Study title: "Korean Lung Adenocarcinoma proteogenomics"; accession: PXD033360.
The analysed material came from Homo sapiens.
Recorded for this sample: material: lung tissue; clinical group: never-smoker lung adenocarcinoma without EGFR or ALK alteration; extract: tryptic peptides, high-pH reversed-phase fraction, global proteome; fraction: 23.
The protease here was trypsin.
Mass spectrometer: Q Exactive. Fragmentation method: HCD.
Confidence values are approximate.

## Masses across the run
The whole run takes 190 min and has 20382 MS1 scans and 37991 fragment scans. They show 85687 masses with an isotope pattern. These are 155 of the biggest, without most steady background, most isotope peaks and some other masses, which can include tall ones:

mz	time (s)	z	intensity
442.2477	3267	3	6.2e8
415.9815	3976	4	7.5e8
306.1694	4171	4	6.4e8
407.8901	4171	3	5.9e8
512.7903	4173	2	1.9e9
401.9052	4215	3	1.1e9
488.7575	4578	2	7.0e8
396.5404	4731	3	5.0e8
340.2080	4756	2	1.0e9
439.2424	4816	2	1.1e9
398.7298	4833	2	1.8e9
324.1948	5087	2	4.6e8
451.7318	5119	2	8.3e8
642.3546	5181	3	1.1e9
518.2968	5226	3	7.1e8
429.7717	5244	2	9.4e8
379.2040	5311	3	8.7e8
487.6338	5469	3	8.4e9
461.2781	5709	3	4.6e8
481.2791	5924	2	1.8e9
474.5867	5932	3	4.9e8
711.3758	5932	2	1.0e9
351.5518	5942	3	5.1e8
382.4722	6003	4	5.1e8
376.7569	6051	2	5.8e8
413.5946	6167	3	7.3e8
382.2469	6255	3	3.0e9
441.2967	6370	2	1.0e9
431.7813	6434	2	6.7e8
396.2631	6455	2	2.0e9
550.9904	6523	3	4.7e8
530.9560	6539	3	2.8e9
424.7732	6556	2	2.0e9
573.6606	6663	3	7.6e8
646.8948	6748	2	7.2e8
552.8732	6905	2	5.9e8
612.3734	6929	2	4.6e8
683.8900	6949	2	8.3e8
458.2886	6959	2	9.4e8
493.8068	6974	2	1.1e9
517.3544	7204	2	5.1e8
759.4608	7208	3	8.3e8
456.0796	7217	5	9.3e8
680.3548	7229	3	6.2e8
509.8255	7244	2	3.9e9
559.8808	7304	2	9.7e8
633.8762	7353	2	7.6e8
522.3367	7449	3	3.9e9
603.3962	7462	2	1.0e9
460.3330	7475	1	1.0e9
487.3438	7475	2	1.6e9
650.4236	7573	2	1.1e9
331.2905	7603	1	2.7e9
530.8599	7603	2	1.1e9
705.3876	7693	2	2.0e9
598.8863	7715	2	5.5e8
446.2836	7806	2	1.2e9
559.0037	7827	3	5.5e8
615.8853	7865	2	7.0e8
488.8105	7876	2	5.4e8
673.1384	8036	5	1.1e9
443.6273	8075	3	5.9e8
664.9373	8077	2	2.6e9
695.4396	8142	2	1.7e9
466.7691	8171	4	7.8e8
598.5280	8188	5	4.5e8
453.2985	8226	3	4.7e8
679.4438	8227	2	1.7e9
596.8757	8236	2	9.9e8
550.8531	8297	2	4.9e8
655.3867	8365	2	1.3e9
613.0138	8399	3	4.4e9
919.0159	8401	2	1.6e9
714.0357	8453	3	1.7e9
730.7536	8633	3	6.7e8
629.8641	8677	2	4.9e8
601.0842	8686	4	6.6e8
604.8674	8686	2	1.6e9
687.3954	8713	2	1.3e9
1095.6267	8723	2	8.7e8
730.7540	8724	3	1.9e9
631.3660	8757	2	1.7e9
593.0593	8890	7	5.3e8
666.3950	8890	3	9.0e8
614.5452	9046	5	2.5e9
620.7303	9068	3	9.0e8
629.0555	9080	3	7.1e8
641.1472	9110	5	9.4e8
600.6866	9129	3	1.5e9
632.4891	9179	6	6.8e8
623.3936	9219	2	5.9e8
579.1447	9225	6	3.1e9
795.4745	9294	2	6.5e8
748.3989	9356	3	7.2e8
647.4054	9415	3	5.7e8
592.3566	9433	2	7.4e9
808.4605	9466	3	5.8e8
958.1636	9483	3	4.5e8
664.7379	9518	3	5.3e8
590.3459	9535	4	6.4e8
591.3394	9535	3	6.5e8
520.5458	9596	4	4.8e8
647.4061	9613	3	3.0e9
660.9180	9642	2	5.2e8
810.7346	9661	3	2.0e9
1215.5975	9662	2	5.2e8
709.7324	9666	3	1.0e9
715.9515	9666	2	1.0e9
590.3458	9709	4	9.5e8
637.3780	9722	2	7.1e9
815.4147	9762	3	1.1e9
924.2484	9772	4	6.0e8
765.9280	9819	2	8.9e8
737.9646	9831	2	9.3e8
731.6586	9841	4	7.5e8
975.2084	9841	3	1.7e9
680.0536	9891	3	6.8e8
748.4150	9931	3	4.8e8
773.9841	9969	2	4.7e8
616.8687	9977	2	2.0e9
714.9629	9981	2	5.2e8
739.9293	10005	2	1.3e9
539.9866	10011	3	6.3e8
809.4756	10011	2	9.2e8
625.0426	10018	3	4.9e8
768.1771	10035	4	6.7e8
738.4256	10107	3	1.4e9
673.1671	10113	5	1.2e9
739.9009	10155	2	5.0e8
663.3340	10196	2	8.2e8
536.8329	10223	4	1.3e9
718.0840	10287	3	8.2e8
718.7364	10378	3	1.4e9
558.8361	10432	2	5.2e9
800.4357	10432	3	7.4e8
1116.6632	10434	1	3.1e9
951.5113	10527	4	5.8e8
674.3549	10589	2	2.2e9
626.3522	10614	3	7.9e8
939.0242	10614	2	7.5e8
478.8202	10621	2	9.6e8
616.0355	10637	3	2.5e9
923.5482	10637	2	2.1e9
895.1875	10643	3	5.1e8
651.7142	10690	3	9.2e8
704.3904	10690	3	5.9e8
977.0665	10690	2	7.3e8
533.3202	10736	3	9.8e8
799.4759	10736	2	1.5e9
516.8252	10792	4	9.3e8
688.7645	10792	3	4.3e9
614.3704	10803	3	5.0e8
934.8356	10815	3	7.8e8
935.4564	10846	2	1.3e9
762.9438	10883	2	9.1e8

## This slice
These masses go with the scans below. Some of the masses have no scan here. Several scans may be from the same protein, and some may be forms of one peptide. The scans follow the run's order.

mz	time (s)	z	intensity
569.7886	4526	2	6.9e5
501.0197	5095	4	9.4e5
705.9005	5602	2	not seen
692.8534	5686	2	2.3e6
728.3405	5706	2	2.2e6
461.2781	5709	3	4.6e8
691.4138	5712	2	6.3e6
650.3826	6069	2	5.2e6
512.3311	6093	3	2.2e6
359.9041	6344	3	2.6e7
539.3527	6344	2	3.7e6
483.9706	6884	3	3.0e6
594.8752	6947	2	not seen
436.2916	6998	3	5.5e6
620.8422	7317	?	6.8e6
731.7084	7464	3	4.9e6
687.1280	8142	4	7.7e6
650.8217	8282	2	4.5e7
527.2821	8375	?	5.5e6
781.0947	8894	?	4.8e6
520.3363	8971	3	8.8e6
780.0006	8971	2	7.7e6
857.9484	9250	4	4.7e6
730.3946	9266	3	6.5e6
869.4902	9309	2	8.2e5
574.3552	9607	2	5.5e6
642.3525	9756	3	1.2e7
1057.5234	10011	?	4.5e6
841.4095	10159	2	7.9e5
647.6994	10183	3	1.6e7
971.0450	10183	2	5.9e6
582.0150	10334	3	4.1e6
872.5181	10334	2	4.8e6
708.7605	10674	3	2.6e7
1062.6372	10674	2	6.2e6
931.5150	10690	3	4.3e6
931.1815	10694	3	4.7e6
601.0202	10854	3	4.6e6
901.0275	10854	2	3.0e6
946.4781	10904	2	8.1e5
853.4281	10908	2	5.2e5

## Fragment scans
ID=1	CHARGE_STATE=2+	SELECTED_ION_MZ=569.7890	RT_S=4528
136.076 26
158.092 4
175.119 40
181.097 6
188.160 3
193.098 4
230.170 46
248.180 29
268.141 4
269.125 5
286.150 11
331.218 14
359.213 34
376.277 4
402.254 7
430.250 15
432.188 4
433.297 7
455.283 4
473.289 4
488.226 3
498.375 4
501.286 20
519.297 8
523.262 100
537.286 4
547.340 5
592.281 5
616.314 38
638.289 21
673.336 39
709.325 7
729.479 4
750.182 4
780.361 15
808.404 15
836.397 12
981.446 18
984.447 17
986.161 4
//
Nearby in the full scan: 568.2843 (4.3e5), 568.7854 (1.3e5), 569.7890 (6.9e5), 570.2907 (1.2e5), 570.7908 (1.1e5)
Annotated peaks: y1 +R 175.119 | y4 +GYQ 523.262 | y5 +D 638.289 | y6 +A 709.325 | y7 +A 780.361 | b1 +[+229.1629]-E 359.213 | b2 +A 430.250 | b3 +A 501.286 | b4 +D 616.314 | b5 +G 673.336 | b6 +Y 836.397 | y1-NH3 158.092 | y2-NH3 286.150 | a1 331.218 | a2 402.254 | a3 473.289 | a6 808.404 | immonium Y 136.076 | intact tag 230.170
Shortlist:
  [+229.1629]-EAADGYQR [99%]
From: Stress-induced-phosphoprotein 1 (STIP1, P31948)

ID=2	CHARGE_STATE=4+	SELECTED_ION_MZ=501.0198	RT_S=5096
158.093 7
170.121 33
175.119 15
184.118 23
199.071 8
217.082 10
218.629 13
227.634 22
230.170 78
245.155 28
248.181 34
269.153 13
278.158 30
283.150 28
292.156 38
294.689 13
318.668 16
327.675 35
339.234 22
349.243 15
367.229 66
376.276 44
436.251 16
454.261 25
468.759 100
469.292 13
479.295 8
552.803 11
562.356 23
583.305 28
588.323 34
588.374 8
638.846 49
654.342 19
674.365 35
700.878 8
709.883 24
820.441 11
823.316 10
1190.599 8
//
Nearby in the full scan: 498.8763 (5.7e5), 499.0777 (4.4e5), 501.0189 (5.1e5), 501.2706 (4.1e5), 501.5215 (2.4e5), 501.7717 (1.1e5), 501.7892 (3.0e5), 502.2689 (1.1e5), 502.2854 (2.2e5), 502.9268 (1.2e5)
Annotated peaks: y1 +K[+229.1629] 376.276 | y2 +W 562.356 | y4 +EE 820.441 | y6²⁺ +QR 552.803 | y7²⁺ +A 588.323 | y8²⁺ +T 638.846 | y9²⁺ +A 674.365 | y10²⁺ +A 709.883 | b1 +[+229.1629]-H 367.229 | b1²⁺ 184.118 | b2 +S 454.261 | b2²⁺ 227.634 | b3 +E 583.305 | b3²⁺ 292.156 | b4 +A 654.342 | b4²⁺ 327.675 | y10-H2O²⁺ 700.878 | b2-H2O 436.251 | b2-H2O²⁺ 218.629 | b3-H2O²⁺ 283.150 | b4-H2O²⁺ 318.668 | a1 339.234 | int. SE-H2O 199.071 | int. SE 217.082 | intact tag 230.170
Shortlist:
  [+229.1629]-HSEAATAQREEWK[+229.1629] [99%]
From: Heterogeneous nuclear ribonucleoprotein D0 (HNRNPD, Q14103)

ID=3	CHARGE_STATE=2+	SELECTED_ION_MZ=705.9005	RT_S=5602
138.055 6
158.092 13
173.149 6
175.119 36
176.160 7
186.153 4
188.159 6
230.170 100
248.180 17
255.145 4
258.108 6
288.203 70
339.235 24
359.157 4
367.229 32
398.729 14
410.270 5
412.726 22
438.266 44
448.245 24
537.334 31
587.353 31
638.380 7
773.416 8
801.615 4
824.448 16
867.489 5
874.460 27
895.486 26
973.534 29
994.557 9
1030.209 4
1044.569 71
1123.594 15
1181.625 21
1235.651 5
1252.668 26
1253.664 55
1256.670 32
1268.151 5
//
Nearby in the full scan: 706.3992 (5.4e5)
Annotated peaks: y1 +R 175.119 | y2 +L 288.203 | y5 +AVE 587.353 | y7 +GE 773.416 | y8 +T 874.460 | y9 +V 973.534 | y10 +A 1044.569 | b1 +[+229.1629]-H 367.229 | b2 +A 438.266 | b3 +V 537.334 | b4 +T 638.380 | b6 +GE 824.448 | b6²⁺ 412.726 | b7 +A 895.486 | b7²⁺ 448.245 | b8 +V 994.557 | b9 +E 1123.594 | y1-NH3 158.092 | a1 339.235 | a2 410.270 | a7 867.489 | int. GEA 258.108 | int. TGEA 359.157 | intact tag 230.170
Shortlist:
  [+229.1629]-HAVTGEAVELR [99%]
From: Prostamide/prostaglandin F synthase (PRXL2B, Q8TBF2)

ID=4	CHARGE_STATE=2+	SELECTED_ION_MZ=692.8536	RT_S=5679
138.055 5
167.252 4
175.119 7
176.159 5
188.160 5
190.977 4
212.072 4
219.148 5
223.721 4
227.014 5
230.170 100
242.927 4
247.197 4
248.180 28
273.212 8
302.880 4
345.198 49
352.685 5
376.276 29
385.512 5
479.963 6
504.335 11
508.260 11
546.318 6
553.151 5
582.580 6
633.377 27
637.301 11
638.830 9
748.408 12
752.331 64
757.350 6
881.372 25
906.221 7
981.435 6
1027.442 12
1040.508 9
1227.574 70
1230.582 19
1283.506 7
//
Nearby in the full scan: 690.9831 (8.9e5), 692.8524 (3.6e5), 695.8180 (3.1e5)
Annotated peaks: y1 +K[+229.1629] 376.276 | y2 +Q 504.335 | y3 +Q[+0.9840] 633.377 | y4 +D 748.408 | y6 +YE 1040.508 | b1 +[+229.1629]-D 345.198 | b2 +Y 508.260 | b3 +E 637.301 | b4 +D 752.331 | b5 +Q[+0.9840] 881.372 | intact tag 230.170
Shortlist:
  [+229.1629]-DYEDQ[+0.9840]QK[+229.1629] [99%]
From: Fibrinogen alpha chain (FGA, P02671)

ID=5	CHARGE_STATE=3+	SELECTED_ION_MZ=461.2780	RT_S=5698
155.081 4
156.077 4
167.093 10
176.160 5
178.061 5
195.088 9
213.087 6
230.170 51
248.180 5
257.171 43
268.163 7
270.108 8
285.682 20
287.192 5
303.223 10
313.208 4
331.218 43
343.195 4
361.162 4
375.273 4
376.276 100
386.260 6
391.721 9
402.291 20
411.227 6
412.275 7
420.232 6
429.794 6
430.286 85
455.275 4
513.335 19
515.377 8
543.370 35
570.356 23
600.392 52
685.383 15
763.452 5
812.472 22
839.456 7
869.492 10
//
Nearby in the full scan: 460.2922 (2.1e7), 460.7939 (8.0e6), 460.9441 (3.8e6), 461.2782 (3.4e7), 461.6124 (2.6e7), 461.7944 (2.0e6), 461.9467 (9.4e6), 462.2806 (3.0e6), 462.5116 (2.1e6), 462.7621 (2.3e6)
Annotated peaks: y1 +K[+229.1629] 376.276 | y2 +H 513.335 | y2²⁺ 257.171 | y3 +G 570.356 | y3²⁺ 285.682 | y4 +D 685.383 | y4²⁺ 343.195 | y5²⁺ +P 391.721 | y6 +G 839.456 | y6²⁺ 420.232 | b1 +[+229.1629]-T 331.218 | b2 +V 430.286 | b3 +I 543.370 | b4 +G 600.392 | b6 +PD 812.472 | b7 +G 869.492 | y6-H2O²⁺ 411.227 | b2-H2O 412.275 | a1 303.223 | a2 402.291 | a3 515.377 | parent-H2O³⁺ 455.275 | int. GP 155.081 | int. GH-CO 167.093 | int. GH 195.088 | int. PD 213.087 | int. GPD 270.108 | intact tag 230.170
Shortlist:
  [+229.1629]-TVIGPDGHK[+229.1629] [99%]
From: Fibrinogen alpha chain (FGA, P02671)

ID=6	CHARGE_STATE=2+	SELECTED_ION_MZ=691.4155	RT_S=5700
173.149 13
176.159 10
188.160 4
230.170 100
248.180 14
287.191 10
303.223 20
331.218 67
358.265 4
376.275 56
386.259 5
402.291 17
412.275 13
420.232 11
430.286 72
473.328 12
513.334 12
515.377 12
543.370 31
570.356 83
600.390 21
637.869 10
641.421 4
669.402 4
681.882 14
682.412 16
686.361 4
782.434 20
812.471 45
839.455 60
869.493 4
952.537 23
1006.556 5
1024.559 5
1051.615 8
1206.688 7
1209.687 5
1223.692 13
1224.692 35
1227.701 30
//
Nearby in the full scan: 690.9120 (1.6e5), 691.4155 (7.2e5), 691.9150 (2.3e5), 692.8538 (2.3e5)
The same neutral mass as scan 5, at another charge and at about the same time. The peaks in common include scan 5's b4, b6, b7, y1, y2, y3, y6 and y6²⁺.
Annotated peaks: y1 +K[+229.1629] 376.275 | y2 +H 513.334 | y3 +G 570.356 | y5 +PD 782.434 | y6 +G 839.455 | y6²⁺ 420.232 | y7 +I 952.537 | y8 +V 1051.615 | b1 +[+229.1629]-T 331.218 | b2 +V 430.286 | b3 +I 543.370 | b4 +G 600.390 | b6 +PD 812.471 | b7 +G 869.493 | b8 +H 1006.556 | y1-H2O 358.265 | b2-H2O 412.275 | a1 303.223 | a2 402.291 | a3 515.377 | parent-H2O²⁺ 682.412 | intact tag 230.170
Shortlist:
  [+229.1629]-TVIGPDGHK[+229.1629] [99%]
From: Fibrinogen alpha chain (FGA, P02671)

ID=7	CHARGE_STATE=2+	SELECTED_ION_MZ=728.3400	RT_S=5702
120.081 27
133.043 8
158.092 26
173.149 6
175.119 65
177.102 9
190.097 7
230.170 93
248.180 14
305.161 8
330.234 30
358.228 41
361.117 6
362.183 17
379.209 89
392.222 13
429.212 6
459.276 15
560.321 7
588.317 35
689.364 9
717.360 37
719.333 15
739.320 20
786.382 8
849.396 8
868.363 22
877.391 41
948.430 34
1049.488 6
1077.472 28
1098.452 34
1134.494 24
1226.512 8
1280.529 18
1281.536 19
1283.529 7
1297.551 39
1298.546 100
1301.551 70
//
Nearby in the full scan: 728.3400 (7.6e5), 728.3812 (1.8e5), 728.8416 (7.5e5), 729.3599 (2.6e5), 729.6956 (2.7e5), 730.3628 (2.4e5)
Annotated peaks: y1 +R 175.119 | y3 +GF 379.209 | y6 +C[+57.0215]AE 739.320 | y7 +E 868.363 | y9 +TE 1098.452 | b1 +[+229.1629]-Q 358.228 | b2 +T 459.276 | b3 +E 588.317 | b4 +E 717.360 | b5 +C[+57.0215] 877.391 | b6 +A 948.430 | b7 +E 1077.472 | b8 +G 1134.494 | y1-NH3 158.092 | y2-NH3 305.161 | y3-NH3 362.183 | a1 330.234 | a3 560.321 | a4 689.364 | a5 849.396 | parent-H2O²⁺ 719.333 | int. EC[+57.0215]A 361.117 | immonium F 120.081 | immonium C(cam) 133.043 | intact tag 230.170
Shortlist:
  [+229.1629]-QTEEC[+57.0215]AEGFR [99%]
From: L-fucose kinase (FCSK, Q8N0W3)

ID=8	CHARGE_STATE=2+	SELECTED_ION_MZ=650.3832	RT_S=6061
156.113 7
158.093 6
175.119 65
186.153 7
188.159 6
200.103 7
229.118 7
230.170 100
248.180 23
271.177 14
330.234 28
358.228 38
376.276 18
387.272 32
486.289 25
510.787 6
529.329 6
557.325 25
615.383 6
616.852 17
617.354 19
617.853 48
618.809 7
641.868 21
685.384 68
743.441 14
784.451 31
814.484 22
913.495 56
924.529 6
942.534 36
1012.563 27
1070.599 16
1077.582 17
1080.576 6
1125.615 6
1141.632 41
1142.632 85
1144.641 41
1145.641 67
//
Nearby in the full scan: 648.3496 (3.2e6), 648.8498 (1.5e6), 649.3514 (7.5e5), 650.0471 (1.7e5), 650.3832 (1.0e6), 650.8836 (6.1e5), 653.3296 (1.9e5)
Annotated peaks: y1 +R 175.119 | y3 +VI 387.272 | y5 +VE 615.383 | y6 +Q 743.441 | y7 +A 814.484 | y8 +Q 942.534 | b1 +[+229.1629]-Q 358.228 | b2 +Q 486.289 | b3 +A 557.325 | b4 +Q 685.384 | b5 +V 784.451 | b6 +E 913.495 | b7 +V 1012.563 | y1-NH3 158.093 | y2-NH3 271.177 | y8-H2O 924.529 | a1 330.234 | a3 529.329 | parent-NH3²⁺ 641.868 | int. QA 200.103 | int. VE 229.118 | intact tag 230.170
Shortlist:
  [+229.1629]-QQAQVEVIR [99%]
From: Intermembrane lipid transfer protein VPS13C (VPS13C, Q709C8)

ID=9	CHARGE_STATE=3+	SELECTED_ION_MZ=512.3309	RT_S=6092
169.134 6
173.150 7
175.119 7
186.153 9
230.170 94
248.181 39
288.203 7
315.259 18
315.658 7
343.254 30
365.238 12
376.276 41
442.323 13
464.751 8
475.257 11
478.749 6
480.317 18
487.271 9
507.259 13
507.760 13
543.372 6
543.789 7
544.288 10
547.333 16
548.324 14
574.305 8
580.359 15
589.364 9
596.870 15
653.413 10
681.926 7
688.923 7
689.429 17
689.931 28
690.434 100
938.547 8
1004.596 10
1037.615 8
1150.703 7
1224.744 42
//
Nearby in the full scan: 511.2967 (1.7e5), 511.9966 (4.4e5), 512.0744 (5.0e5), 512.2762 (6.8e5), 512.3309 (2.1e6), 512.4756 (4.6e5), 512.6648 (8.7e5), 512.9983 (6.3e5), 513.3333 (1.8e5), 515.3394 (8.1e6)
Annotated peaks: y1 +K[+229.1629] 376.276 | y3 +GD 548.324 | y6²⁺ +TSK[+229.1629] 547.333 | y7²⁺ +V 596.870 | b1 +[+229.1629]-L 343.254 | b2 +V 442.323 | b3 +T 543.372 | b7²⁺ 580.359 | a1 315.259 | intact tag 230.170
Shortlist:
  [+229.1629]-LVTSK[+229.1629]GDK[+229.1629] [99%]
From: Fibrinogen alpha chain (FGA, P02671)

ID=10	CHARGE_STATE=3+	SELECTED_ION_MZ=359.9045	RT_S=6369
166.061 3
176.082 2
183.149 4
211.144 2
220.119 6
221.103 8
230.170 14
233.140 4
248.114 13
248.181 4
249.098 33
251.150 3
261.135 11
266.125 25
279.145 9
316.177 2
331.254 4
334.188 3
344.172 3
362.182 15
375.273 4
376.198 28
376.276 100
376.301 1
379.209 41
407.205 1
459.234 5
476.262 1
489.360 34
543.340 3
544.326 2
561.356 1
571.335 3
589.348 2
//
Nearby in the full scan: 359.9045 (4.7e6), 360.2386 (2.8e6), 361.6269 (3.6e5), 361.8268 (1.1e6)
Annotated peaks: y1 +K[+229.1629] 376.276 | y2 +I 489.360 | b2 +QH 266.125 | b3 +L 379.209 | b4 +P 476.262 | b5 +L 589.348 | b2-H2O 248.114 | b2-NH3 249.098 | b3-NH3 362.182 | b4-NH3 459.234 | b5-H2O 571.335 | int. LP-CO 183.149 | int. LP 211.144 | int. HL 251.150 | intact tag 230.170
Shortlist:
  QHLPLIK[+229.1629] [99%]
From: Fibrinogen alpha chain (FGA, P02671)

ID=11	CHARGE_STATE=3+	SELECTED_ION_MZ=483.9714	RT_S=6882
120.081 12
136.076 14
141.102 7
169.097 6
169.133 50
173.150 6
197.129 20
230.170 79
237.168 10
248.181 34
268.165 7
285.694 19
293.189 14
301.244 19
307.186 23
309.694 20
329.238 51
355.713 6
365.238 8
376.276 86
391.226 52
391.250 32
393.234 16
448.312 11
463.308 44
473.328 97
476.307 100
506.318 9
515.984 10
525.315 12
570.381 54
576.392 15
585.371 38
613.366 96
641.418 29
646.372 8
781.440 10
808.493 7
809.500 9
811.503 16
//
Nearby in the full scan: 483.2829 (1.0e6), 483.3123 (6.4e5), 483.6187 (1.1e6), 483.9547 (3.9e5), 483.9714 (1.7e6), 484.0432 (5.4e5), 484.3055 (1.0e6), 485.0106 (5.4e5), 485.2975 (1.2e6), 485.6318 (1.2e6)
Annotated peaks: y1 +K[+229.1629] 376.276 | y2 +P 473.328 | y2²⁺ 237.168 | y3 +P 570.381 | y3²⁺ 285.694 | y4 +A 641.418 | b1 +[+229.1629]-V 329.238 | b2 +F 476.307 | b3 +H 613.366 | b3²⁺ 307.186 | b4²⁺ +P 355.713 | a1 301.244 | a2 448.312 | a3 585.371 | int. AP-CO 141.102 | int. AP 169.097 | int. PV-CO 169.133 | int. PV 197.129 | int. PVA 268.165 | immonium F 120.081 | intact tag 230.170
Shortlist:
  [+229.1629]-VFHPVAPPK[+229.1629] [99%]
From: Intermembrane lipid transfer protein VPS13C (VPS13C, Q709C8)

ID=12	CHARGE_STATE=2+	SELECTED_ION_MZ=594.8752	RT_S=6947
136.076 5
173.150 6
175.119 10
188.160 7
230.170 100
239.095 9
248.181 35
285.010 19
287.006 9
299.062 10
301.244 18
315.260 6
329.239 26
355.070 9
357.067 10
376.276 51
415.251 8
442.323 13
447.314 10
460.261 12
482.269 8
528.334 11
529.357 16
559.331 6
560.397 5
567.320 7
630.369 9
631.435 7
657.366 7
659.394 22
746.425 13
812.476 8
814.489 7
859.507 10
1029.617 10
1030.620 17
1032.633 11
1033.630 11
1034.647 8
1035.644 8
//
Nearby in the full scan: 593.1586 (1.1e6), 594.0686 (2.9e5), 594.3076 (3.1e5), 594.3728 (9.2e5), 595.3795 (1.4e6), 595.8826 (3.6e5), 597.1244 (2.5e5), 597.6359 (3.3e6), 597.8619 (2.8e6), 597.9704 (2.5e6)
Annotated peaks: no ion series assigned
Shortlist: no peptide assigned

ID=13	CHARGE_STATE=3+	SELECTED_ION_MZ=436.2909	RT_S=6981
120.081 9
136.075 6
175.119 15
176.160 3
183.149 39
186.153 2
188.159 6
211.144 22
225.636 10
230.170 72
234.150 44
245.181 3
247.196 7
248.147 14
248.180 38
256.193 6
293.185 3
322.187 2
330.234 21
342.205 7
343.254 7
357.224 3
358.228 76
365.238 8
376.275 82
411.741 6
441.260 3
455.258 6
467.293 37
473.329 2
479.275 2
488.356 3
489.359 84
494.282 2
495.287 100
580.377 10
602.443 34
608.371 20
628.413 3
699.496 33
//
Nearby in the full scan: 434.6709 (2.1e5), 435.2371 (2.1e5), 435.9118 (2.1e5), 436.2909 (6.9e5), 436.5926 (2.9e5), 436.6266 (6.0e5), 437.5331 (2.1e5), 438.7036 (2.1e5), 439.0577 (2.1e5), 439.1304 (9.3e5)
Against scan 10, this peptide measures about 229.16 Da heavier. Recurring here: scan 10's y1 and y2. Moved by the same mass: that scan's b2 to 495.287, b3 to 608.371.
Annotated peaks: y1 +K[+229.1629] 376.275 | y2 +I 489.359 | y2²⁺ 245.181 | y3 +L 602.443 | y4 +P 699.496 | b1 +[+229.1629]-Q 358.228 | b2 +H 495.287 | b2²⁺ 248.147 | b3 +L 608.371 | a1 330.234 | a2 467.293 | a3 580.377 | int. LP-CO 183.149 | int. LP 211.144 | intact tag 230.170
Shortlist:
  [+229.1629]-QHLPLIK[+229.1629] [99%]
From: Fibrinogen alpha chain (FGA, P02671)

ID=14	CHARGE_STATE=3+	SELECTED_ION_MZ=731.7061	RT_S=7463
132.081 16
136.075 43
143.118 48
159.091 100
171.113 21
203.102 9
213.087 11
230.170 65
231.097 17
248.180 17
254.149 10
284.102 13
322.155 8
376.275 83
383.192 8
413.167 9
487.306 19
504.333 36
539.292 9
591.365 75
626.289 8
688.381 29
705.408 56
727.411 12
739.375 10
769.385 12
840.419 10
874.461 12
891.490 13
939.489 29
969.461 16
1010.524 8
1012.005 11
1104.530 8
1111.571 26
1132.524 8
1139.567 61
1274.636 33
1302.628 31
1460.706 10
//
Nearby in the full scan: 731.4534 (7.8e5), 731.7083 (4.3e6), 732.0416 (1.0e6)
Annotated peaks: y1 +K[+229.1629] 376.275 | y2 +Q 504.333 | y3 +S 591.365 | y4 +N 705.408 | y5 +W 891.490 | y12²⁺ 840.419 | y15²⁺ +TEL 1012.005 | b2 +AV 171.113 | b7 727.411 | b9 +PD 939.489 | b10 +A 1010.524 | b11 +E 1139.567 | b12 +Y 1302.628 | y2-NH3 487.306 | y4-NH3 688.381 | y5-NH3 874.461 | b3-H2O 254.149 | b4-H2O 383.192 | a2 143.118 | a11 1111.571 | a12 1274.636 | int. TE-CO 203.102 | int. PD 213.087 | int. TE 231.097 | int. PDAE 413.167 | immonium Y 136.075 | immonium W 159.091 | intact tag 230.170
Shortlist:
  AVTELGRPDAEYWNSQK[+229.1629] [99%]
From: HLA class II histocompatibility antigen, DRB1 beta chain (HLA-DRB1, P01911) (or a close relative)

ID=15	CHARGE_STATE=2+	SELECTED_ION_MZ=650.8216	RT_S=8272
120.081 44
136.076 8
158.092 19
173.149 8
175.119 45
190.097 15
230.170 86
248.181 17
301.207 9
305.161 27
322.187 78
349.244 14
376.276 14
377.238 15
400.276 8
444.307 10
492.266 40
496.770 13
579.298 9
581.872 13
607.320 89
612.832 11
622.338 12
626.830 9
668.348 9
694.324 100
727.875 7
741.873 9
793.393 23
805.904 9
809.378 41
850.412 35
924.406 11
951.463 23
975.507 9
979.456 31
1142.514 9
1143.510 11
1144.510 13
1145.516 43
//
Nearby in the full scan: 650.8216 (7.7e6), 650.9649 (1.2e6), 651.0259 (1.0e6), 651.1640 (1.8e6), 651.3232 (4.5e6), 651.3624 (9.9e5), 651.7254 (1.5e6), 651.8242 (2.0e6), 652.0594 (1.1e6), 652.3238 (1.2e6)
Annotated peaks: y1 +R 175.119 | y2 +F 322.187 | y5 +VGE 607.320 | y7 +SD 809.378 | y8 +D 924.406 | b1 +[+229.1629]-F 377.238 | b2 +D 492.266 | b3 +S 579.298 | b4 +D 694.324 | b5 +V 793.393 | b6 +G 850.412 | b7 +E 979.456 | y1-NH3 158.092 | y2-NH3 305.161 | a1 349.244 | a7 951.463 | immonium F 120.081 | intact tag 230.170
Shortlist:
  [+229.1629]-FDSDVGEFR [99%]
From: HLA class II histocompatibility antigen, DRB1 beta chain (HLA-DRB1, P01911) (or a close relative)

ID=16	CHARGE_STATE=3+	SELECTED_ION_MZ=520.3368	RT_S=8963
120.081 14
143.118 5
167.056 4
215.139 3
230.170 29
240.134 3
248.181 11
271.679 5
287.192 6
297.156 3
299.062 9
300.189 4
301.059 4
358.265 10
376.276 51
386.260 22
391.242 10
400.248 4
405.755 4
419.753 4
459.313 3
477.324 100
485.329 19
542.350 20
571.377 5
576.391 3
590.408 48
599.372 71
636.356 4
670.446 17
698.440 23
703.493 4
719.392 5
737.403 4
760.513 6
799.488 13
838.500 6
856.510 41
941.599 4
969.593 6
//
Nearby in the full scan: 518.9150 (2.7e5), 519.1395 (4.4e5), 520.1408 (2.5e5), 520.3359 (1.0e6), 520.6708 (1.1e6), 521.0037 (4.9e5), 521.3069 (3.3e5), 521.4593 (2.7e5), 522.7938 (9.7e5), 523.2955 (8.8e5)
Annotated peaks: y1 +K[+229.1629] 376.276 | y2 +T 477.324 | y3 +I 590.408 | y4 +I 703.493 | y5 +G 760.513 | b1 +[+229.1629]-G 287.192 | b2 +V 386.260 | b3 +V 485.329 | b4 +G 542.350 | b5 +G 599.372 | b6 +V 698.440 | b7 +T 799.488 | b8 +G 856.510 | b9 +I 969.593 | y2-H2O 459.313 | b8-H2O 838.500 | a2 358.265 | a5 571.377 | a6 670.446 | a9 941.599 | int. IT 215.139 | intact tag 230.170
Shortlist:
  [+229.1629]-GVVGGVTGIITK[+229.1629] [99%]
From: Intermembrane lipid transfer protein VPS13C (VPS13C, Q709C8)

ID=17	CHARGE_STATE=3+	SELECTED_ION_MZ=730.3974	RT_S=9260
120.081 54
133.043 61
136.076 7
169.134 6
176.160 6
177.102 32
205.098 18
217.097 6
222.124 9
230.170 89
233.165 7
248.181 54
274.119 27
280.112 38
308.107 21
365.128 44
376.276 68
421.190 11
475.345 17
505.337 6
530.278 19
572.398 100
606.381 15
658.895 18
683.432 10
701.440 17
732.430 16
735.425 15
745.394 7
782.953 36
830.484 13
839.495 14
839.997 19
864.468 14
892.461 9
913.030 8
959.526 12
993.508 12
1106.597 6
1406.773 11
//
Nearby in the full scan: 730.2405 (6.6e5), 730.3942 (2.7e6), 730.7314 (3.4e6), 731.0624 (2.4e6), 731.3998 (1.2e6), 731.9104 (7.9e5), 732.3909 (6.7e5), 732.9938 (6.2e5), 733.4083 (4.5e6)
Annotated peaks: y1 +K[+229.1629] 376.276 | y2 +V 475.345 | y3 +P 572.398 | y4 +E 701.440 | y5 +E 830.484 | y6 +E 959.526 | y7²⁺ +K[+229.1629] 658.895 | y8²⁺ +F 732.430 | y9²⁺ +T 782.953 | y10²⁺ +I 839.495 | y11²⁺ +F 913.030 | b2 +GF 205.098 | b3 +C[+57.0215] 365.128 | y4-H2O 683.432 | a2 177.102 | int. FC[+57.0215]-CO 280.112 | int. FC[+57.0215] 308.107 | int. C[+57.0215]FI 421.190 | int. FK[+229.1629] 505.337 | int. TFK[+229.1629] 606.381 | int. TFK[+229.1629]E 735.425 | int. K[+229.1629]EEE 745.394 | immonium F 120.081 | immonium C(cam) 133.043 | intact tag 230.170 | y10²⁺+i 839.997
Shortlist:
  GFC[+57.0215]FITFK[+229.1629]EEEPVK[+229.1629] [99%]
From: Heterogeneous nuclear ribonucleoprotein D0 (HNRNPD, Q14103)

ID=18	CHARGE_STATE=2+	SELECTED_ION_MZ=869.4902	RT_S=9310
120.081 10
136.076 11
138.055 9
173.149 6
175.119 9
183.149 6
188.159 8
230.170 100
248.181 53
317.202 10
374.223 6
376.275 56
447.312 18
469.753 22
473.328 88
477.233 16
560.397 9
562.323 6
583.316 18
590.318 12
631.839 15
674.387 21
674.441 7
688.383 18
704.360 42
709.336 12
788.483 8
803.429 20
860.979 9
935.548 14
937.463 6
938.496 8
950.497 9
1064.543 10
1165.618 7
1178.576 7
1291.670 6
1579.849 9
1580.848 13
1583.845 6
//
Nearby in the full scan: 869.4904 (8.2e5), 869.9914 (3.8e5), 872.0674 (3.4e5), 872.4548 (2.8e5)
Annotated peaks: y1 +K[+229.1629] 376.275 | y2 +A 447.312 | y3 +L 560.397 | y4 +N 674.441 | y5 +N 788.483 | y6 +F 935.548 | b1 +[+229.1629]-S 317.202 | b2 +C[+57.0215] 477.233 | b3 +L 590.318 | b4 +N 704.360 | b5 +V 803.429 | b6 +F 950.497 | b7 +N 1064.543 | b8 +N 1178.576 | b9 +L 1291.670 | a3 562.323 | parent-NH3²⁺ 860.979 | immonium F 120.081 | intact tag 230.170
Shortlist:
  [+229.1629]-SC[+57.0215]LNVFNNLAK[+229.1629] [99%]
From: Intermembrane lipid transfer protein VPS13C (VPS13C, Q709C8)

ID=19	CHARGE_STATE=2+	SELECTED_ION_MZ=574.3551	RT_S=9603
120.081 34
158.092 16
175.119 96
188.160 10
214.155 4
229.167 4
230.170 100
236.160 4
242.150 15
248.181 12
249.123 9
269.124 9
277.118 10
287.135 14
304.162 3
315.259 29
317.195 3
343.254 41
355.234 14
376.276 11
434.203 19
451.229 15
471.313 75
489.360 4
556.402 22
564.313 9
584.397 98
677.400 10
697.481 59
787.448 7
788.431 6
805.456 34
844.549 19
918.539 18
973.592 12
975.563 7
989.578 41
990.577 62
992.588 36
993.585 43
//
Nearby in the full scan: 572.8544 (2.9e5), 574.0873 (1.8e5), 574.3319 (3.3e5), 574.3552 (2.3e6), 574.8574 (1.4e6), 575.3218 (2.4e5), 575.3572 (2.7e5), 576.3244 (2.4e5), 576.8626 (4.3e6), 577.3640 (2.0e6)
Annotated peaks: y1 +R 175.119 | y2 +E 304.162 | y3 +F 451.229 | y4 +I 564.313 | y5 +L 677.400 | y6 +Q 805.456 | b1 +[+229.1629]-I 343.254 | b2 +Q 471.313 | b3 +L 584.397 | b4 +I 697.481 | b5 +F 844.549 | b6 +E 973.592 | y1-NH3 158.092 | y2-NH3 287.135 | y3-NH3 434.203 | y6-H2O 787.448 | y6-NH3 788.431 | a1 315.259 | a3 556.402 | int. QL-CO 214.155 | int. QL 242.150 | int. FE-CO 249.123 | int. FE 277.118 | int. QLI 355.234 | immonium F 120.081 | intact tag 230.170
Shortlist:
  [+229.1629]-IQLIFER [99%]
From: Spliceosome associated factor 3, U4/U6 recycling protein (SART3, Q15020)

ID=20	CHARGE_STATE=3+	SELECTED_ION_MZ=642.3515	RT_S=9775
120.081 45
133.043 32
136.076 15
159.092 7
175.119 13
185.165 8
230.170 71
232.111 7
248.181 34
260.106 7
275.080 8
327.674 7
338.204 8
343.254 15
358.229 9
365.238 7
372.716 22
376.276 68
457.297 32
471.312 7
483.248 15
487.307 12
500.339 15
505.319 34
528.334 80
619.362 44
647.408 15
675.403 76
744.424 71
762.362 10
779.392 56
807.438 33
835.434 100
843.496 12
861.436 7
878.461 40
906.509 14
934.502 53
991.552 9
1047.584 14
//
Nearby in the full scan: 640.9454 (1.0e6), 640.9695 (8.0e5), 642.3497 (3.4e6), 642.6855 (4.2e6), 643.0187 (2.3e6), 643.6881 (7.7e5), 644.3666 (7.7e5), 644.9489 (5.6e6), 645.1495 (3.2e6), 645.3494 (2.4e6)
Annotated peaks: y1 +K[+229.1629] 376.276 | y2 +E 505.319 | y3 +N 619.362 | y4 +C[+57.0215] 779.392 | y5 +V 878.461 | y6 +I 991.552 | b1 +[+229.1629]-L 343.254 | b2 +N 457.297 | b3 +A 528.334 | b4 +F 675.403 | b5 +C[+57.0215] 835.434 | b6 +V 934.502 | b7 +I 1047.584 | y2-H2O 487.307 | y4-NH3 762.362 | y5-NH3 861.436 | a3 500.339 | a4 647.408 | a5 807.438 | a6 906.509 | int. C[+57.0215]V-CO 232.111 | int. C[+57.0215]V 260.106 | int. C[+57.0215]N 275.080 | immonium F 120.081 | immonium C(cam) 133.043 | intact tag 230.170
Shortlist:
  [+229.1629]-LNAFC[+57.0215]VIVC[+57.0215]NEK[+229.1629] [99%]
From: Intermembrane lipid transfer protein VPS13C (VPS13C, Q709C8)

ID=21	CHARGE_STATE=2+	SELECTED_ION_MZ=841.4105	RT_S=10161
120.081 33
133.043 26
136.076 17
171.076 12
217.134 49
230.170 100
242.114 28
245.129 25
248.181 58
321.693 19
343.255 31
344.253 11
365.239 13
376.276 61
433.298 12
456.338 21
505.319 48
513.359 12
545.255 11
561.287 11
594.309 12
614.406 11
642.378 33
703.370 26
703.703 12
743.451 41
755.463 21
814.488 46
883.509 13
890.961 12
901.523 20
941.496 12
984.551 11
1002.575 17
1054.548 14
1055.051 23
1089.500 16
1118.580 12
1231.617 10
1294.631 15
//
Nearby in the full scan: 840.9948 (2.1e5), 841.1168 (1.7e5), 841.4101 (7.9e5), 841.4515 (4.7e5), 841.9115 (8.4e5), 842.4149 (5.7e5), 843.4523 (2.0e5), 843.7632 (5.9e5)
Annotated peaks: b1 +[+229.1629]-L 343.255 | b2 +L 456.338 | b3 +G 513.359 | b4 +T 614.406 | b5 +E 743.451 | b6 +A 814.488 | b7 +S 901.523 | b8 +T 1002.575 | y2-H2O 245.129 | b7-H2O 883.509 | b8-H2O 984.551 | immonium F 120.081 | immonium C(cam) 133.043 | intact tag 230.170
Shortlist:
  [+229.1629]-LLGTEASTC[+57.0215]C[+57.0215]PFP [99%]
From: L-fucose kinase (FCSK, Q8N0W3)

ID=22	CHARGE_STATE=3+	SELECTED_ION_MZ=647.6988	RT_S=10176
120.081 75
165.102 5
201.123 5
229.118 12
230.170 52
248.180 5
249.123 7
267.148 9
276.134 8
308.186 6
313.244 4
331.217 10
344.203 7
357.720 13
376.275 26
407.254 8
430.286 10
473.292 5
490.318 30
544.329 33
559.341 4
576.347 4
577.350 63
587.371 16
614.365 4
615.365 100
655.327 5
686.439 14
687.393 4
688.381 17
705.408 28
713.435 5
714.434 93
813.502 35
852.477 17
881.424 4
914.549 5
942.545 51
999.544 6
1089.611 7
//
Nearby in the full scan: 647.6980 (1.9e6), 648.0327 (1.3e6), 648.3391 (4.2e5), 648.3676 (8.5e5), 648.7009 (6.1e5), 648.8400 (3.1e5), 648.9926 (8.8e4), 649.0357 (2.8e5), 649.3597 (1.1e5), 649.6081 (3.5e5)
Annotated peaks: y1 +K[+229.1629] 376.275 | y2 +N 490.318 | y3 +S 577.350 | y4 +Q 705.408 | y5 +F 852.477 | y6 +F 999.544 | b1 +[+229.1629]-T 331.217 | b2 +V 430.286 | b3 +N 544.329 | b4 +A 615.365 | b5 +V 714.434 | b6 +V 813.502 | b7 +E 942.545 | b8 +F 1089.611 | y2-NH3 473.292 | y3-H2O 559.341 | y4-H2O 687.393 | y4-NH3 688.381 | y4-H2O²⁺ 344.203 | a4 587.371 | a5 686.439 | a7 914.549 | int. VE-CO 201.123 | int. VE 229.118 | int. FQ 276.134 | immonium F 120.081 | intact tag 230.170
Shortlist:
  [+229.1629]-TVNAVVEFFQSNK[+229.1629] [99%]
From: Intermembrane lipid transfer protein VPS13C (VPS13C, Q709C8)

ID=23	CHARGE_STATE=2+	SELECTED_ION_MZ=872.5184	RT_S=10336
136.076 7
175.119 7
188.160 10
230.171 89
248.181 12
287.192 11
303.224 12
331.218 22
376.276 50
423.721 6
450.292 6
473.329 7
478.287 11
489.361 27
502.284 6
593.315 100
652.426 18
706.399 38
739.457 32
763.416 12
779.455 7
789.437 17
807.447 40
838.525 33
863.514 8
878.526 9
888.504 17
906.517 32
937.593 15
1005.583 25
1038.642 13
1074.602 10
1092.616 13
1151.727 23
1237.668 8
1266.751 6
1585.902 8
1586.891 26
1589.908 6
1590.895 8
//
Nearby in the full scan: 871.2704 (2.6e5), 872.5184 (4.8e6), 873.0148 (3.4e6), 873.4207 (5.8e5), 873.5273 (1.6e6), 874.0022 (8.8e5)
Annotated peaks: y1 +K[+229.1629] 376.276 | y2 +L 489.361 | y3 +Y 652.426 | y4 +S 739.457 | y5 +V 838.525 | y6 +V 937.593 | y7 +T 1038.642 | y8 +L 1151.727 | y9 +D 1266.751 | b1 +[+229.1629]-T 331.218 | b2 +F 478.287 | b3 +D 593.315 | b4 +L 706.399 | b5 +T 807.447 | b6 +V 906.517 | b7 +V 1005.583 | b8 +S 1092.616 | b5-H2O 789.437 | b6-H2O 888.504 | b8-H2O 1074.602 | b9-H2O 1237.668 | a1 303.224 | a2 450.292 | a5 779.455 | a6 878.526 | parent-H2O²⁺ 863.514 | immonium Y 136.076 | intact tag 230.171
Shortlist:
  [+229.1629]-TFDLTVVSYLK[+229.1629] [99%]
From: Intermembrane lipid transfer protein VPS13C (VPS13C, Q709C8)

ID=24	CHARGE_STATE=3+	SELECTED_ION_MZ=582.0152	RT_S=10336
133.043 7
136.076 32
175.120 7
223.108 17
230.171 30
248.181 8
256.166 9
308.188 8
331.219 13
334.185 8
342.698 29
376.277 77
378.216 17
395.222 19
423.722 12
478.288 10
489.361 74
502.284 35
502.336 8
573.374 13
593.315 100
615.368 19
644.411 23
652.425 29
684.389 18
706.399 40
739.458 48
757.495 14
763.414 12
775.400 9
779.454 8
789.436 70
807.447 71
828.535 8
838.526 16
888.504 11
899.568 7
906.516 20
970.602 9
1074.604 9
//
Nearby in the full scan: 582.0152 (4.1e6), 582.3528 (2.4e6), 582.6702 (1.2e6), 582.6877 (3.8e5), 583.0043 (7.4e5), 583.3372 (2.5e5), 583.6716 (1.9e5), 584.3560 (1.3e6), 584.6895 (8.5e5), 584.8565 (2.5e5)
The same neutral mass as scan 23, in a different charge state and at about the same time. The peaks in common include that scan's b4, b5, b6, y1, y2, y3, y4 and y5.
Annotated peaks: y1 +K[+229.1629] 376.277 | y2 +L 489.361 | y3 +Y 652.425 | y4 +S 739.458 | y5 +V 838.526 | b1 +[+229.1629]-T 331.219 | b2 +F 478.288 | b3 +D 593.315 | b4 +L 706.399 | b5 +T 807.447 | b6 +V 906.516 | b5-H2O 789.436 | b6-H2O 888.504 | b8-H2O 1074.604 | a5 779.454 | immonium Y 136.076 | intact tag 230.171
Shortlist:
  [+229.1629]-TFDLTVVSYLK[+229.1629] [99%]
From: Intermembrane lipid transfer protein VPS13C (VPS13C, Q709C8)

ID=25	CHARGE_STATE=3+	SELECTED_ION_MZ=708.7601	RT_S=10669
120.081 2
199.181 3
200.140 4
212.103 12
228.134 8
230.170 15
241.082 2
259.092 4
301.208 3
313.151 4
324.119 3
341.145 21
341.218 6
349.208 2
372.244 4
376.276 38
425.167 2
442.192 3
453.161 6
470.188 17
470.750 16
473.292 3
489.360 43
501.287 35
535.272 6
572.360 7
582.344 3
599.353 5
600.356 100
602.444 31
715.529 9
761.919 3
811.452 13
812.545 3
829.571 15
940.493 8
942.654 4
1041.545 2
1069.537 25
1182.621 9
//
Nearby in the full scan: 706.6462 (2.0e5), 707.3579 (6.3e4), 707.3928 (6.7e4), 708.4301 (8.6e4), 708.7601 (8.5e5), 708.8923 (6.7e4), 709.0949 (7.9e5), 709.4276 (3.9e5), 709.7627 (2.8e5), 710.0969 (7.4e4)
Annotated peaks: y1 +K[+229.1629] 376.276 | y2 +L 489.360 | y3 +L 602.444 | y4 +L 715.529 | y5 +N 829.571 | y6 +I 942.654 | b1 +[+229.1629]-A 301.208 | b2 +A 372.244 | b3 +E 501.287 | b4 +V 600.356 | b6 +PN 811.452 | b7 +E 940.493 | b8 +E 1069.537 | b9 +L 1182.621 | y5-NH3 812.545 | b4-H2O 582.344 | a3 473.292 | a4 572.360 | a8 1041.545 | int. IN-CO 200.140 | int. PN 212.103 | int. IN 228.134 | int. EE-H2O 241.082 | int. EE 259.092 | int. PNE 341.145 | int. LIN 341.218 | int. PNEE 470.188 | intact tag 230.170
Shortlist:
  [+229.1629]-AAEVPNEELINLLLK[+229.1629] [99%]
From: Intermembrane lipid transfer protein VPS13C (VPS13C, Q709C8)

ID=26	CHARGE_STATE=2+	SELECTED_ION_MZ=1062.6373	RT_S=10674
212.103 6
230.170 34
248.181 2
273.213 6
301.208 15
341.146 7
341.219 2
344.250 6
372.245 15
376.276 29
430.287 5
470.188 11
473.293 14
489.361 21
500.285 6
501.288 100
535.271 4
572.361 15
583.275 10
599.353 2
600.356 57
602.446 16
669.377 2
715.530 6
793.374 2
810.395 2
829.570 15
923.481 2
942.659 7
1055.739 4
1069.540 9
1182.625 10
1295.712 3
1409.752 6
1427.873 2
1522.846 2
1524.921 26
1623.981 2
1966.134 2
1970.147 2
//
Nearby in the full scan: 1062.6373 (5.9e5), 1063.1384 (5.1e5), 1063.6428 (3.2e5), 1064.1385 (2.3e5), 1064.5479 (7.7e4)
Same neutral mass as scan 25, at another charge and at about the same time. Recurring here: scan 25's b8, b9, y1, y2, y3, y4, y5 and y6.
Annotated peaks: y1 +K[+229.1629] 376.276 | y2 +L 489.361 | y3 +L 602.446 | y4 +L 715.530 | y5 +N 829.570 | y6 +I 942.659 | y7 +L 1055.739 | y10 +NEE 1427.873 | y11 +P 1524.921 | y12 +V 1623.981 | b1 +[+229.1629]-A 301.208 | b2 +A 372.245 | b3 +E 501.288 | b4 +V 600.356 | b8 1069.540 | b9 +L 1182.625 | b10 +I 1295.712 | b11 +N 1409.752 | b12 +L 1522.846 | a1 273.213 | a2 344.250 | a3 473.293 | a4 572.361 | int. PN 212.103 | int. PNE 341.146 | int. LIN 341.219 | int. PNEE 470.188 | int. PNEEL 583.275 | intact tag 230.170
Shortlist:
  [+229.1629]-AAEVPNEELINLLLK[+229.1629] [99%]
From: Intermembrane lipid transfer protein VPS13C (VPS13C, Q709C8)

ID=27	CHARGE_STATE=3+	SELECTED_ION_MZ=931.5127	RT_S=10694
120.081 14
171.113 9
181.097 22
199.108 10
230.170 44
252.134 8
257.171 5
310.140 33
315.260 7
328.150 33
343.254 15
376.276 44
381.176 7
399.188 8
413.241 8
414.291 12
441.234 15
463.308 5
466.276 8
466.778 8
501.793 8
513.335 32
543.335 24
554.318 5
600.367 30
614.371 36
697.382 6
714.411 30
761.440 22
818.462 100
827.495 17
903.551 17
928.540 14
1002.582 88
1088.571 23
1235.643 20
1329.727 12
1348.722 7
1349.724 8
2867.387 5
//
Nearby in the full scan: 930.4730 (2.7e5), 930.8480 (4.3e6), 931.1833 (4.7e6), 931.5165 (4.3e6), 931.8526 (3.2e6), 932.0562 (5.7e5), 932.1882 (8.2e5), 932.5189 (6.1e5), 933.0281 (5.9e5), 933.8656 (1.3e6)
Annotated peaks: y1 +K[+229.1629] 376.276 | y2 +H 513.335 | y2²⁺ 257.171 | y3 +S 600.367 | y4 +N 714.411 | y5 +L 827.495 | y6 +T 928.540 | y7 +C[+57.0215] 1088.571 | y8 +F 1235.643 | y9 +L 1348.722 | b1 +[+229.1629]-I 343.254 | b2 +A 414.291 | b3 +E 543.335 | b4 +A 614.371 | b5 +F 761.440 | b6 +G 818.462 | b8 +IA 1002.582 | b11 +PTE 1329.727 | y4-NH3 697.382 | a1 315.260 | int. GI 171.113 | int. PT-H2O 181.097 | int. PT 199.108 | int. PTE-H2O 310.140 | int. PTE 328.150 | int. APTE 399.188 | int. PTEI 441.234 | int. PTEIL 554.318 | immonium F 120.081 | intact tag 230.170 | y9+i 1349.724
Shortlist:
  [+229.1629]-IAEAFGIAPTEILFC[+57.0215]TLNSHK[+229.1629] at M+2 [99%]
From: PDZ domain-containing protein GIPC3 (GIPC3, Q8TF64)

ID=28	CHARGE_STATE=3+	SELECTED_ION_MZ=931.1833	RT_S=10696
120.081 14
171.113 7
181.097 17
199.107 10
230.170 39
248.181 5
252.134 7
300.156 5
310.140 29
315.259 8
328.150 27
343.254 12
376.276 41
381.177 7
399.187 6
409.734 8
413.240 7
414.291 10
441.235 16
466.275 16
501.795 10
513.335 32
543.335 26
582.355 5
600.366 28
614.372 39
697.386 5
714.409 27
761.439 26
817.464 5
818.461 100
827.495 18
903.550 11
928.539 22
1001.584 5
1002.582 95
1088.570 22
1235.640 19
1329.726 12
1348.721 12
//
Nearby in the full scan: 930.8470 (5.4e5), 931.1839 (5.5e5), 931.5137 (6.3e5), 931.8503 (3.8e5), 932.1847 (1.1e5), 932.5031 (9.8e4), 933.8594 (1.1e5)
Annotated peaks: y1 +K[+229.1629] 376.276 | y2 +H 513.335 | y3 +S 600.366 | y4 +N 714.409 | y5 +L 827.495 | y6 +T 928.539 | y7 +C[+57.0215] 1088.570 | y8 +F 1235.640 | y9 +L 1348.721 | b1 +[+229.1629]-I 343.254 | b2 +A 414.291 | b3 +E 543.335 | b4 +A 614.372 | b5 +F 761.439 | b6 +G 818.461 | b8 +IA 1002.582 | b11 +PTE 1329.726 | y3-H2O 582.355 | y4-NH3 697.386 | a1 315.259 | int. GI 171.113 | int. PT-H2O 181.097 | int. PT 199.107 | int. PTE-H2O 310.140 | int. PTE 328.150 | int. APTE 399.187 | int. PTEI 441.235 | immonium F 120.081 | intact tag 230.170
Shortlist:
  [+229.1629]-IAEAFGIAPTEILFC[+57.0215]TLNSHK[+229.1629] at M+1 [99%]
From: PDZ domain-containing protein GIPC3 (GIPC3, Q8TF64)

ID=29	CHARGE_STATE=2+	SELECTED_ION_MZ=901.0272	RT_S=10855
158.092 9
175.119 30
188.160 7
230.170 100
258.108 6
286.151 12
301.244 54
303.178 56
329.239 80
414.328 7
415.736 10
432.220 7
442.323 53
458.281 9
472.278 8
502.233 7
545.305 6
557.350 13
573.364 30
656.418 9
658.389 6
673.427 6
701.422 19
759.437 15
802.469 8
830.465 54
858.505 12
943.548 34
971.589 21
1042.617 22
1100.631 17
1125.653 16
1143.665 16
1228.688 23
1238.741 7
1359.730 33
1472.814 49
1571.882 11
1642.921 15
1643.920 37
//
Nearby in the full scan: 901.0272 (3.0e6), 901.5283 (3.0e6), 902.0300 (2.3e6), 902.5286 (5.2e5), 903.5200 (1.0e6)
Annotated peaks: y1 +R 175.119 | y2 +Q 303.178 | y3 +E 432.220 | y4 +I 545.305 | y5 +L 658.389 | y6 +T 759.437 | y7 +V 858.505 | y8 +L 971.589 | y9 +E 1100.631 | y10 +Q 1228.688 | y11 +M 1359.730 | y12 +L 1472.814 | b1 +[+229.1629]-V 329.239 | b2 +L 442.323 | b3 +M 573.364 | b4 +Q 701.422 | b5 +E 830.465 | b6 +L 943.548 | b7 +V 1042.617 | b8 +T 1143.665 | y1-NH3 158.092 | y2-NH3 286.151 | b8-H2O 1125.653 | b9-H2O 1238.741 | a1 301.244 | a2 414.328 | a4 673.427 | a5 802.469 | int. QE 258.108 | int. LMQE 502.233 | intact tag 230.170
Shortlist:
  [+229.1629]-VLMQELVTLIEQR [99%]
From: MICAL-like protein 1 (MICALL1, Q8N3F8)

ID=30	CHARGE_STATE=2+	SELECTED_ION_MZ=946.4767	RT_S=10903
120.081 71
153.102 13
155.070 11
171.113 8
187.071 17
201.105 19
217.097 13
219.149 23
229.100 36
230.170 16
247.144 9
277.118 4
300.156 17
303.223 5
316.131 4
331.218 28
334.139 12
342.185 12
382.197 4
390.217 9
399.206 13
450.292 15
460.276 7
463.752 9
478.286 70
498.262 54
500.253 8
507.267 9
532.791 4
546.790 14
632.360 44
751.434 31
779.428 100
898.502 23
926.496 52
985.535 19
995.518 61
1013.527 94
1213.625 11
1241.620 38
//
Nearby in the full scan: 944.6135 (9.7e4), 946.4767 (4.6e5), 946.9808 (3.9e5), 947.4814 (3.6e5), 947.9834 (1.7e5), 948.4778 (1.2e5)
Annotated peaks: b1 +[+229.1629]-T 331.218 | b2 +F 478.286 | b4 +PG 632.360 | b5 +F 779.428 | b6 +F 926.496 | b7 +S 1013.527 | b9 +PM 1241.620 | b2-H2O 460.276 | b7-H2O 995.518 | a1 303.223 | a2 450.292 | a5 751.434 | a6 898.502 | a7 985.535 | a9 1213.625 | int. LG 171.113 | int. GE 187.071 | int. PM-CO 201.105 | int. FV-CO 219.149 | int. PM 229.100 | int. FV 247.144 | int. EF 277.118 | int. LGE 300.156 | int. SPM 316.131 | int. GEF 334.139 | int. PML 342.185 | int. PMLG 399.206 | immonium F 120.081 | intact tag 230.170
Shortlist:
  [+229.1629]-TFPGFFSPMLGEFVS [99%]
From: Fibrinogen alpha chain (FGA, P02671)

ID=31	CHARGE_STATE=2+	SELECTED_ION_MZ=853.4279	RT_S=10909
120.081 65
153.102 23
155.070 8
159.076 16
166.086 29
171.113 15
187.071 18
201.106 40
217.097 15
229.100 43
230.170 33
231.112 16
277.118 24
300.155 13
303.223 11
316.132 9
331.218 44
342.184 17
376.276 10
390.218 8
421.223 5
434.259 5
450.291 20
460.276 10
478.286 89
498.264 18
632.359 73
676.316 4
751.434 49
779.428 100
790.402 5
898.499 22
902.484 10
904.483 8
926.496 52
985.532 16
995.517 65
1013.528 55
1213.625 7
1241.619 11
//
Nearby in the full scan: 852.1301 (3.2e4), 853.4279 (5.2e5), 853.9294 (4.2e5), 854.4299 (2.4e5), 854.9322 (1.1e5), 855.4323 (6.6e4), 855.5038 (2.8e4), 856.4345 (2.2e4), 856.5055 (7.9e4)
Compared with scan 30, the neutral mass is about 186.10 Da lighter. The peaks in common include scan 30's b1, b2, b4, b5, b6, b7 and b9.
Annotated peaks: y1 +F 166.086 | b1 +[+229.1629]-T 331.218 | b2 +F 478.286 | b4 +PG 632.359 | b5 +F 779.428 | b6 +F 926.496 | b7 +S 1013.528 | b9 +PM 1241.619 | y2-H2O 277.118 | b2-H2O 460.276 | b7-H2O 995.517 | a1 303.223 | a2 450.291 | a5 751.434 | a6 898.499 | a7 985.532 | a9 1213.625 | int. GE-CO 159.076 | int. LG 171.113 | int. GE 187.071 | int. PM-CO 201.106 | int. PM 229.100 | int. LGE 300.155 | int. SPM 316.132 | int. PML 342.184 | immonium F 120.081 | intact tag 230.170
Shortlist:
  [+229.1629]-TFPGFFSPMLGEF [99%]
From: Fibrinogen alpha chain (FGA, P02671)

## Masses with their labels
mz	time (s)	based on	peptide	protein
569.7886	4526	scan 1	[+229.1629]-EAADGYQR	STIP1
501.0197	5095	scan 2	[+229.1629]-HSEAATAQREEWK[+229.1629]	HNRNPD
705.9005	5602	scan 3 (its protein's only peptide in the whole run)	[+229.1629]-HAVTGEAVELR	PRXL2B (rests on one peptide)
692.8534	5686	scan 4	[+229.1629]-DYEDQ[+0.9840]QK[+229.1629]	FGA
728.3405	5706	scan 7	[+229.1629]-QTEEC[+57.0215]AEGFR	FCSK
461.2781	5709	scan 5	[+229.1629]-TVIGPDGHK[+229.1629]	FGA
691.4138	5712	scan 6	[+229.1629]-TVIGPDGHK[+229.1629]	FGA
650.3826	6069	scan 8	[+229.1629]-QQAQVEVIR	VPS13C
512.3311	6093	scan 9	[+229.1629]-LVTSK[+229.1629]GDK[+229.1629]	FGA
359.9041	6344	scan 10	QHLPLIK[+229.1629]	FGA
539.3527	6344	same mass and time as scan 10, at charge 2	QHLPLIK[+229.1629]	FGA
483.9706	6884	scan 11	[+229.1629]-VFHPVAPPK[+229.1629]	VPS13C
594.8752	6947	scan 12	unknown	-
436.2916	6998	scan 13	[+229.1629]-QHLPLIK[+229.1629]	FGA
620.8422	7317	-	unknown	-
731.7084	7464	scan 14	AVTELGRPDAEYWNSQK[+229.1629]	HLA-DRB1 (or a close relative)
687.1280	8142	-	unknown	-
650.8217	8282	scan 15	[+229.1629]-FDSDVGEFR	HLA-DRB1 (or a close relative)
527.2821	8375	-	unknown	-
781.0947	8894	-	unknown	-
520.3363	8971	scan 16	[+229.1629]-GVVGGVTGIITK[+229.1629]	VPS13C
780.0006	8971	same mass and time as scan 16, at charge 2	[+229.1629]-GVVGGVTGIITK[+229.1629]	VPS13C
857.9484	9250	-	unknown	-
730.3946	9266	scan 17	GFC[+57.0215]FITFK[+229.1629]EEEPVK[+229.1629]	HNRNPD
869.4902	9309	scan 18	[+229.1629]-SC[+57.0215]LNVFNNLAK[+229.1629]	VPS13C
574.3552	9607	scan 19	[+229.1629]-IQLIFER	SART3
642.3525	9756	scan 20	[+229.1629]-LNAFC[+57.0215]VIVC[+57.0215]NEK[+229.1629]	VPS13C
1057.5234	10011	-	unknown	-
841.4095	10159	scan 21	[+229.1629]-LLGTEASTC[+57.0215]C[+57.0215]PFP	FCSK
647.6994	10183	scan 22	[+229.1629]-TVNAVVEFFQSNK[+229.1629]	VPS13C
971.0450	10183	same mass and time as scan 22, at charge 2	[+229.1629]-TVNAVVEFFQSNK[+229.1629]	VPS13C
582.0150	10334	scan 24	[+229.1629]-TFDLTVVSYLK[+229.1629]	VPS13C
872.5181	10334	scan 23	[+229.1629]-TFDLTVVSYLK[+229.1629]	VPS13C
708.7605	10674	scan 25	[+229.1629]-AAEVPNEELINLLLK[+229.1629]	VPS13C
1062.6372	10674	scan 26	[+229.1629]-AAEVPNEELINLLLK[+229.1629]	VPS13C
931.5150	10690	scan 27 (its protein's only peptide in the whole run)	[+229.1629]-IAEAFGIAPTEILFC[+57.0215]TLNSHK[+229.1629] at M+2	GIPC3 (rests on one peptide)
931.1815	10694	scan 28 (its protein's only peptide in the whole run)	[+229.1629]-IAEAFGIAPTEILFC[+57.0215]TLNSHK[+229.1629] at M+1	GIPC3 (rests on one peptide)
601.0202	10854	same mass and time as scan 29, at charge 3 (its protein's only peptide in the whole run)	[+229.1629]-VLMQELVTLIEQR	MICALL1 (rests on one peptide)
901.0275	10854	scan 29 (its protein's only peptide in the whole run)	[+229.1629]-VLMQELVTLIEQR	MICALL1 (rests on one peptide)
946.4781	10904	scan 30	[+229.1629]-TFPGFFSPMLGEFVS	FGA
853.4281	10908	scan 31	[+229.1629]-TFPGFFSPMLGEF	FGA

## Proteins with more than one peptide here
- Scans 2 and 17: 2 peptides of Heterogeneous nuclear ribonucleoprotein D0 (HNRNPD, Q14103). These scans cover residues 86-98 and 224-237 of its 355 residues.
- Scans 4, 5, 6, 9, 10, 13, 30 and 31: 6 peptides of Fibrinogen alpha chain (FGA, P02671). These scans cover residues 196-202, 219-225, 433-440, 468-476 and 528-542 of its 866 residues.
- Scans 7 and 21: 2 peptides of L-fucose kinase (FCSK, Q8N0W3). These scans cover residues 966-975 and 1072-1084 of its 1084 residues.
- Scans 8, 11, 16, 18, 20, 22, 23, 24, 25 and 26: 8 peptides of Intermembrane lipid transfer protein VPS13C (VPS13C, Q709C8). These scans cover residues 446-454, 640-652, 900-914, 950-960, 1090-1101, 2394-2404, 3221-3229 and 3527-3538 of its 3753 residues.
- Scans 14 and 15: 2 peptides of HLA class II histocompatibility antigen, DRB1 beta chain (HLA-DRB1, P01911). These scans cover residues 69-94 of its 266 residues. Each could also come from a close relative.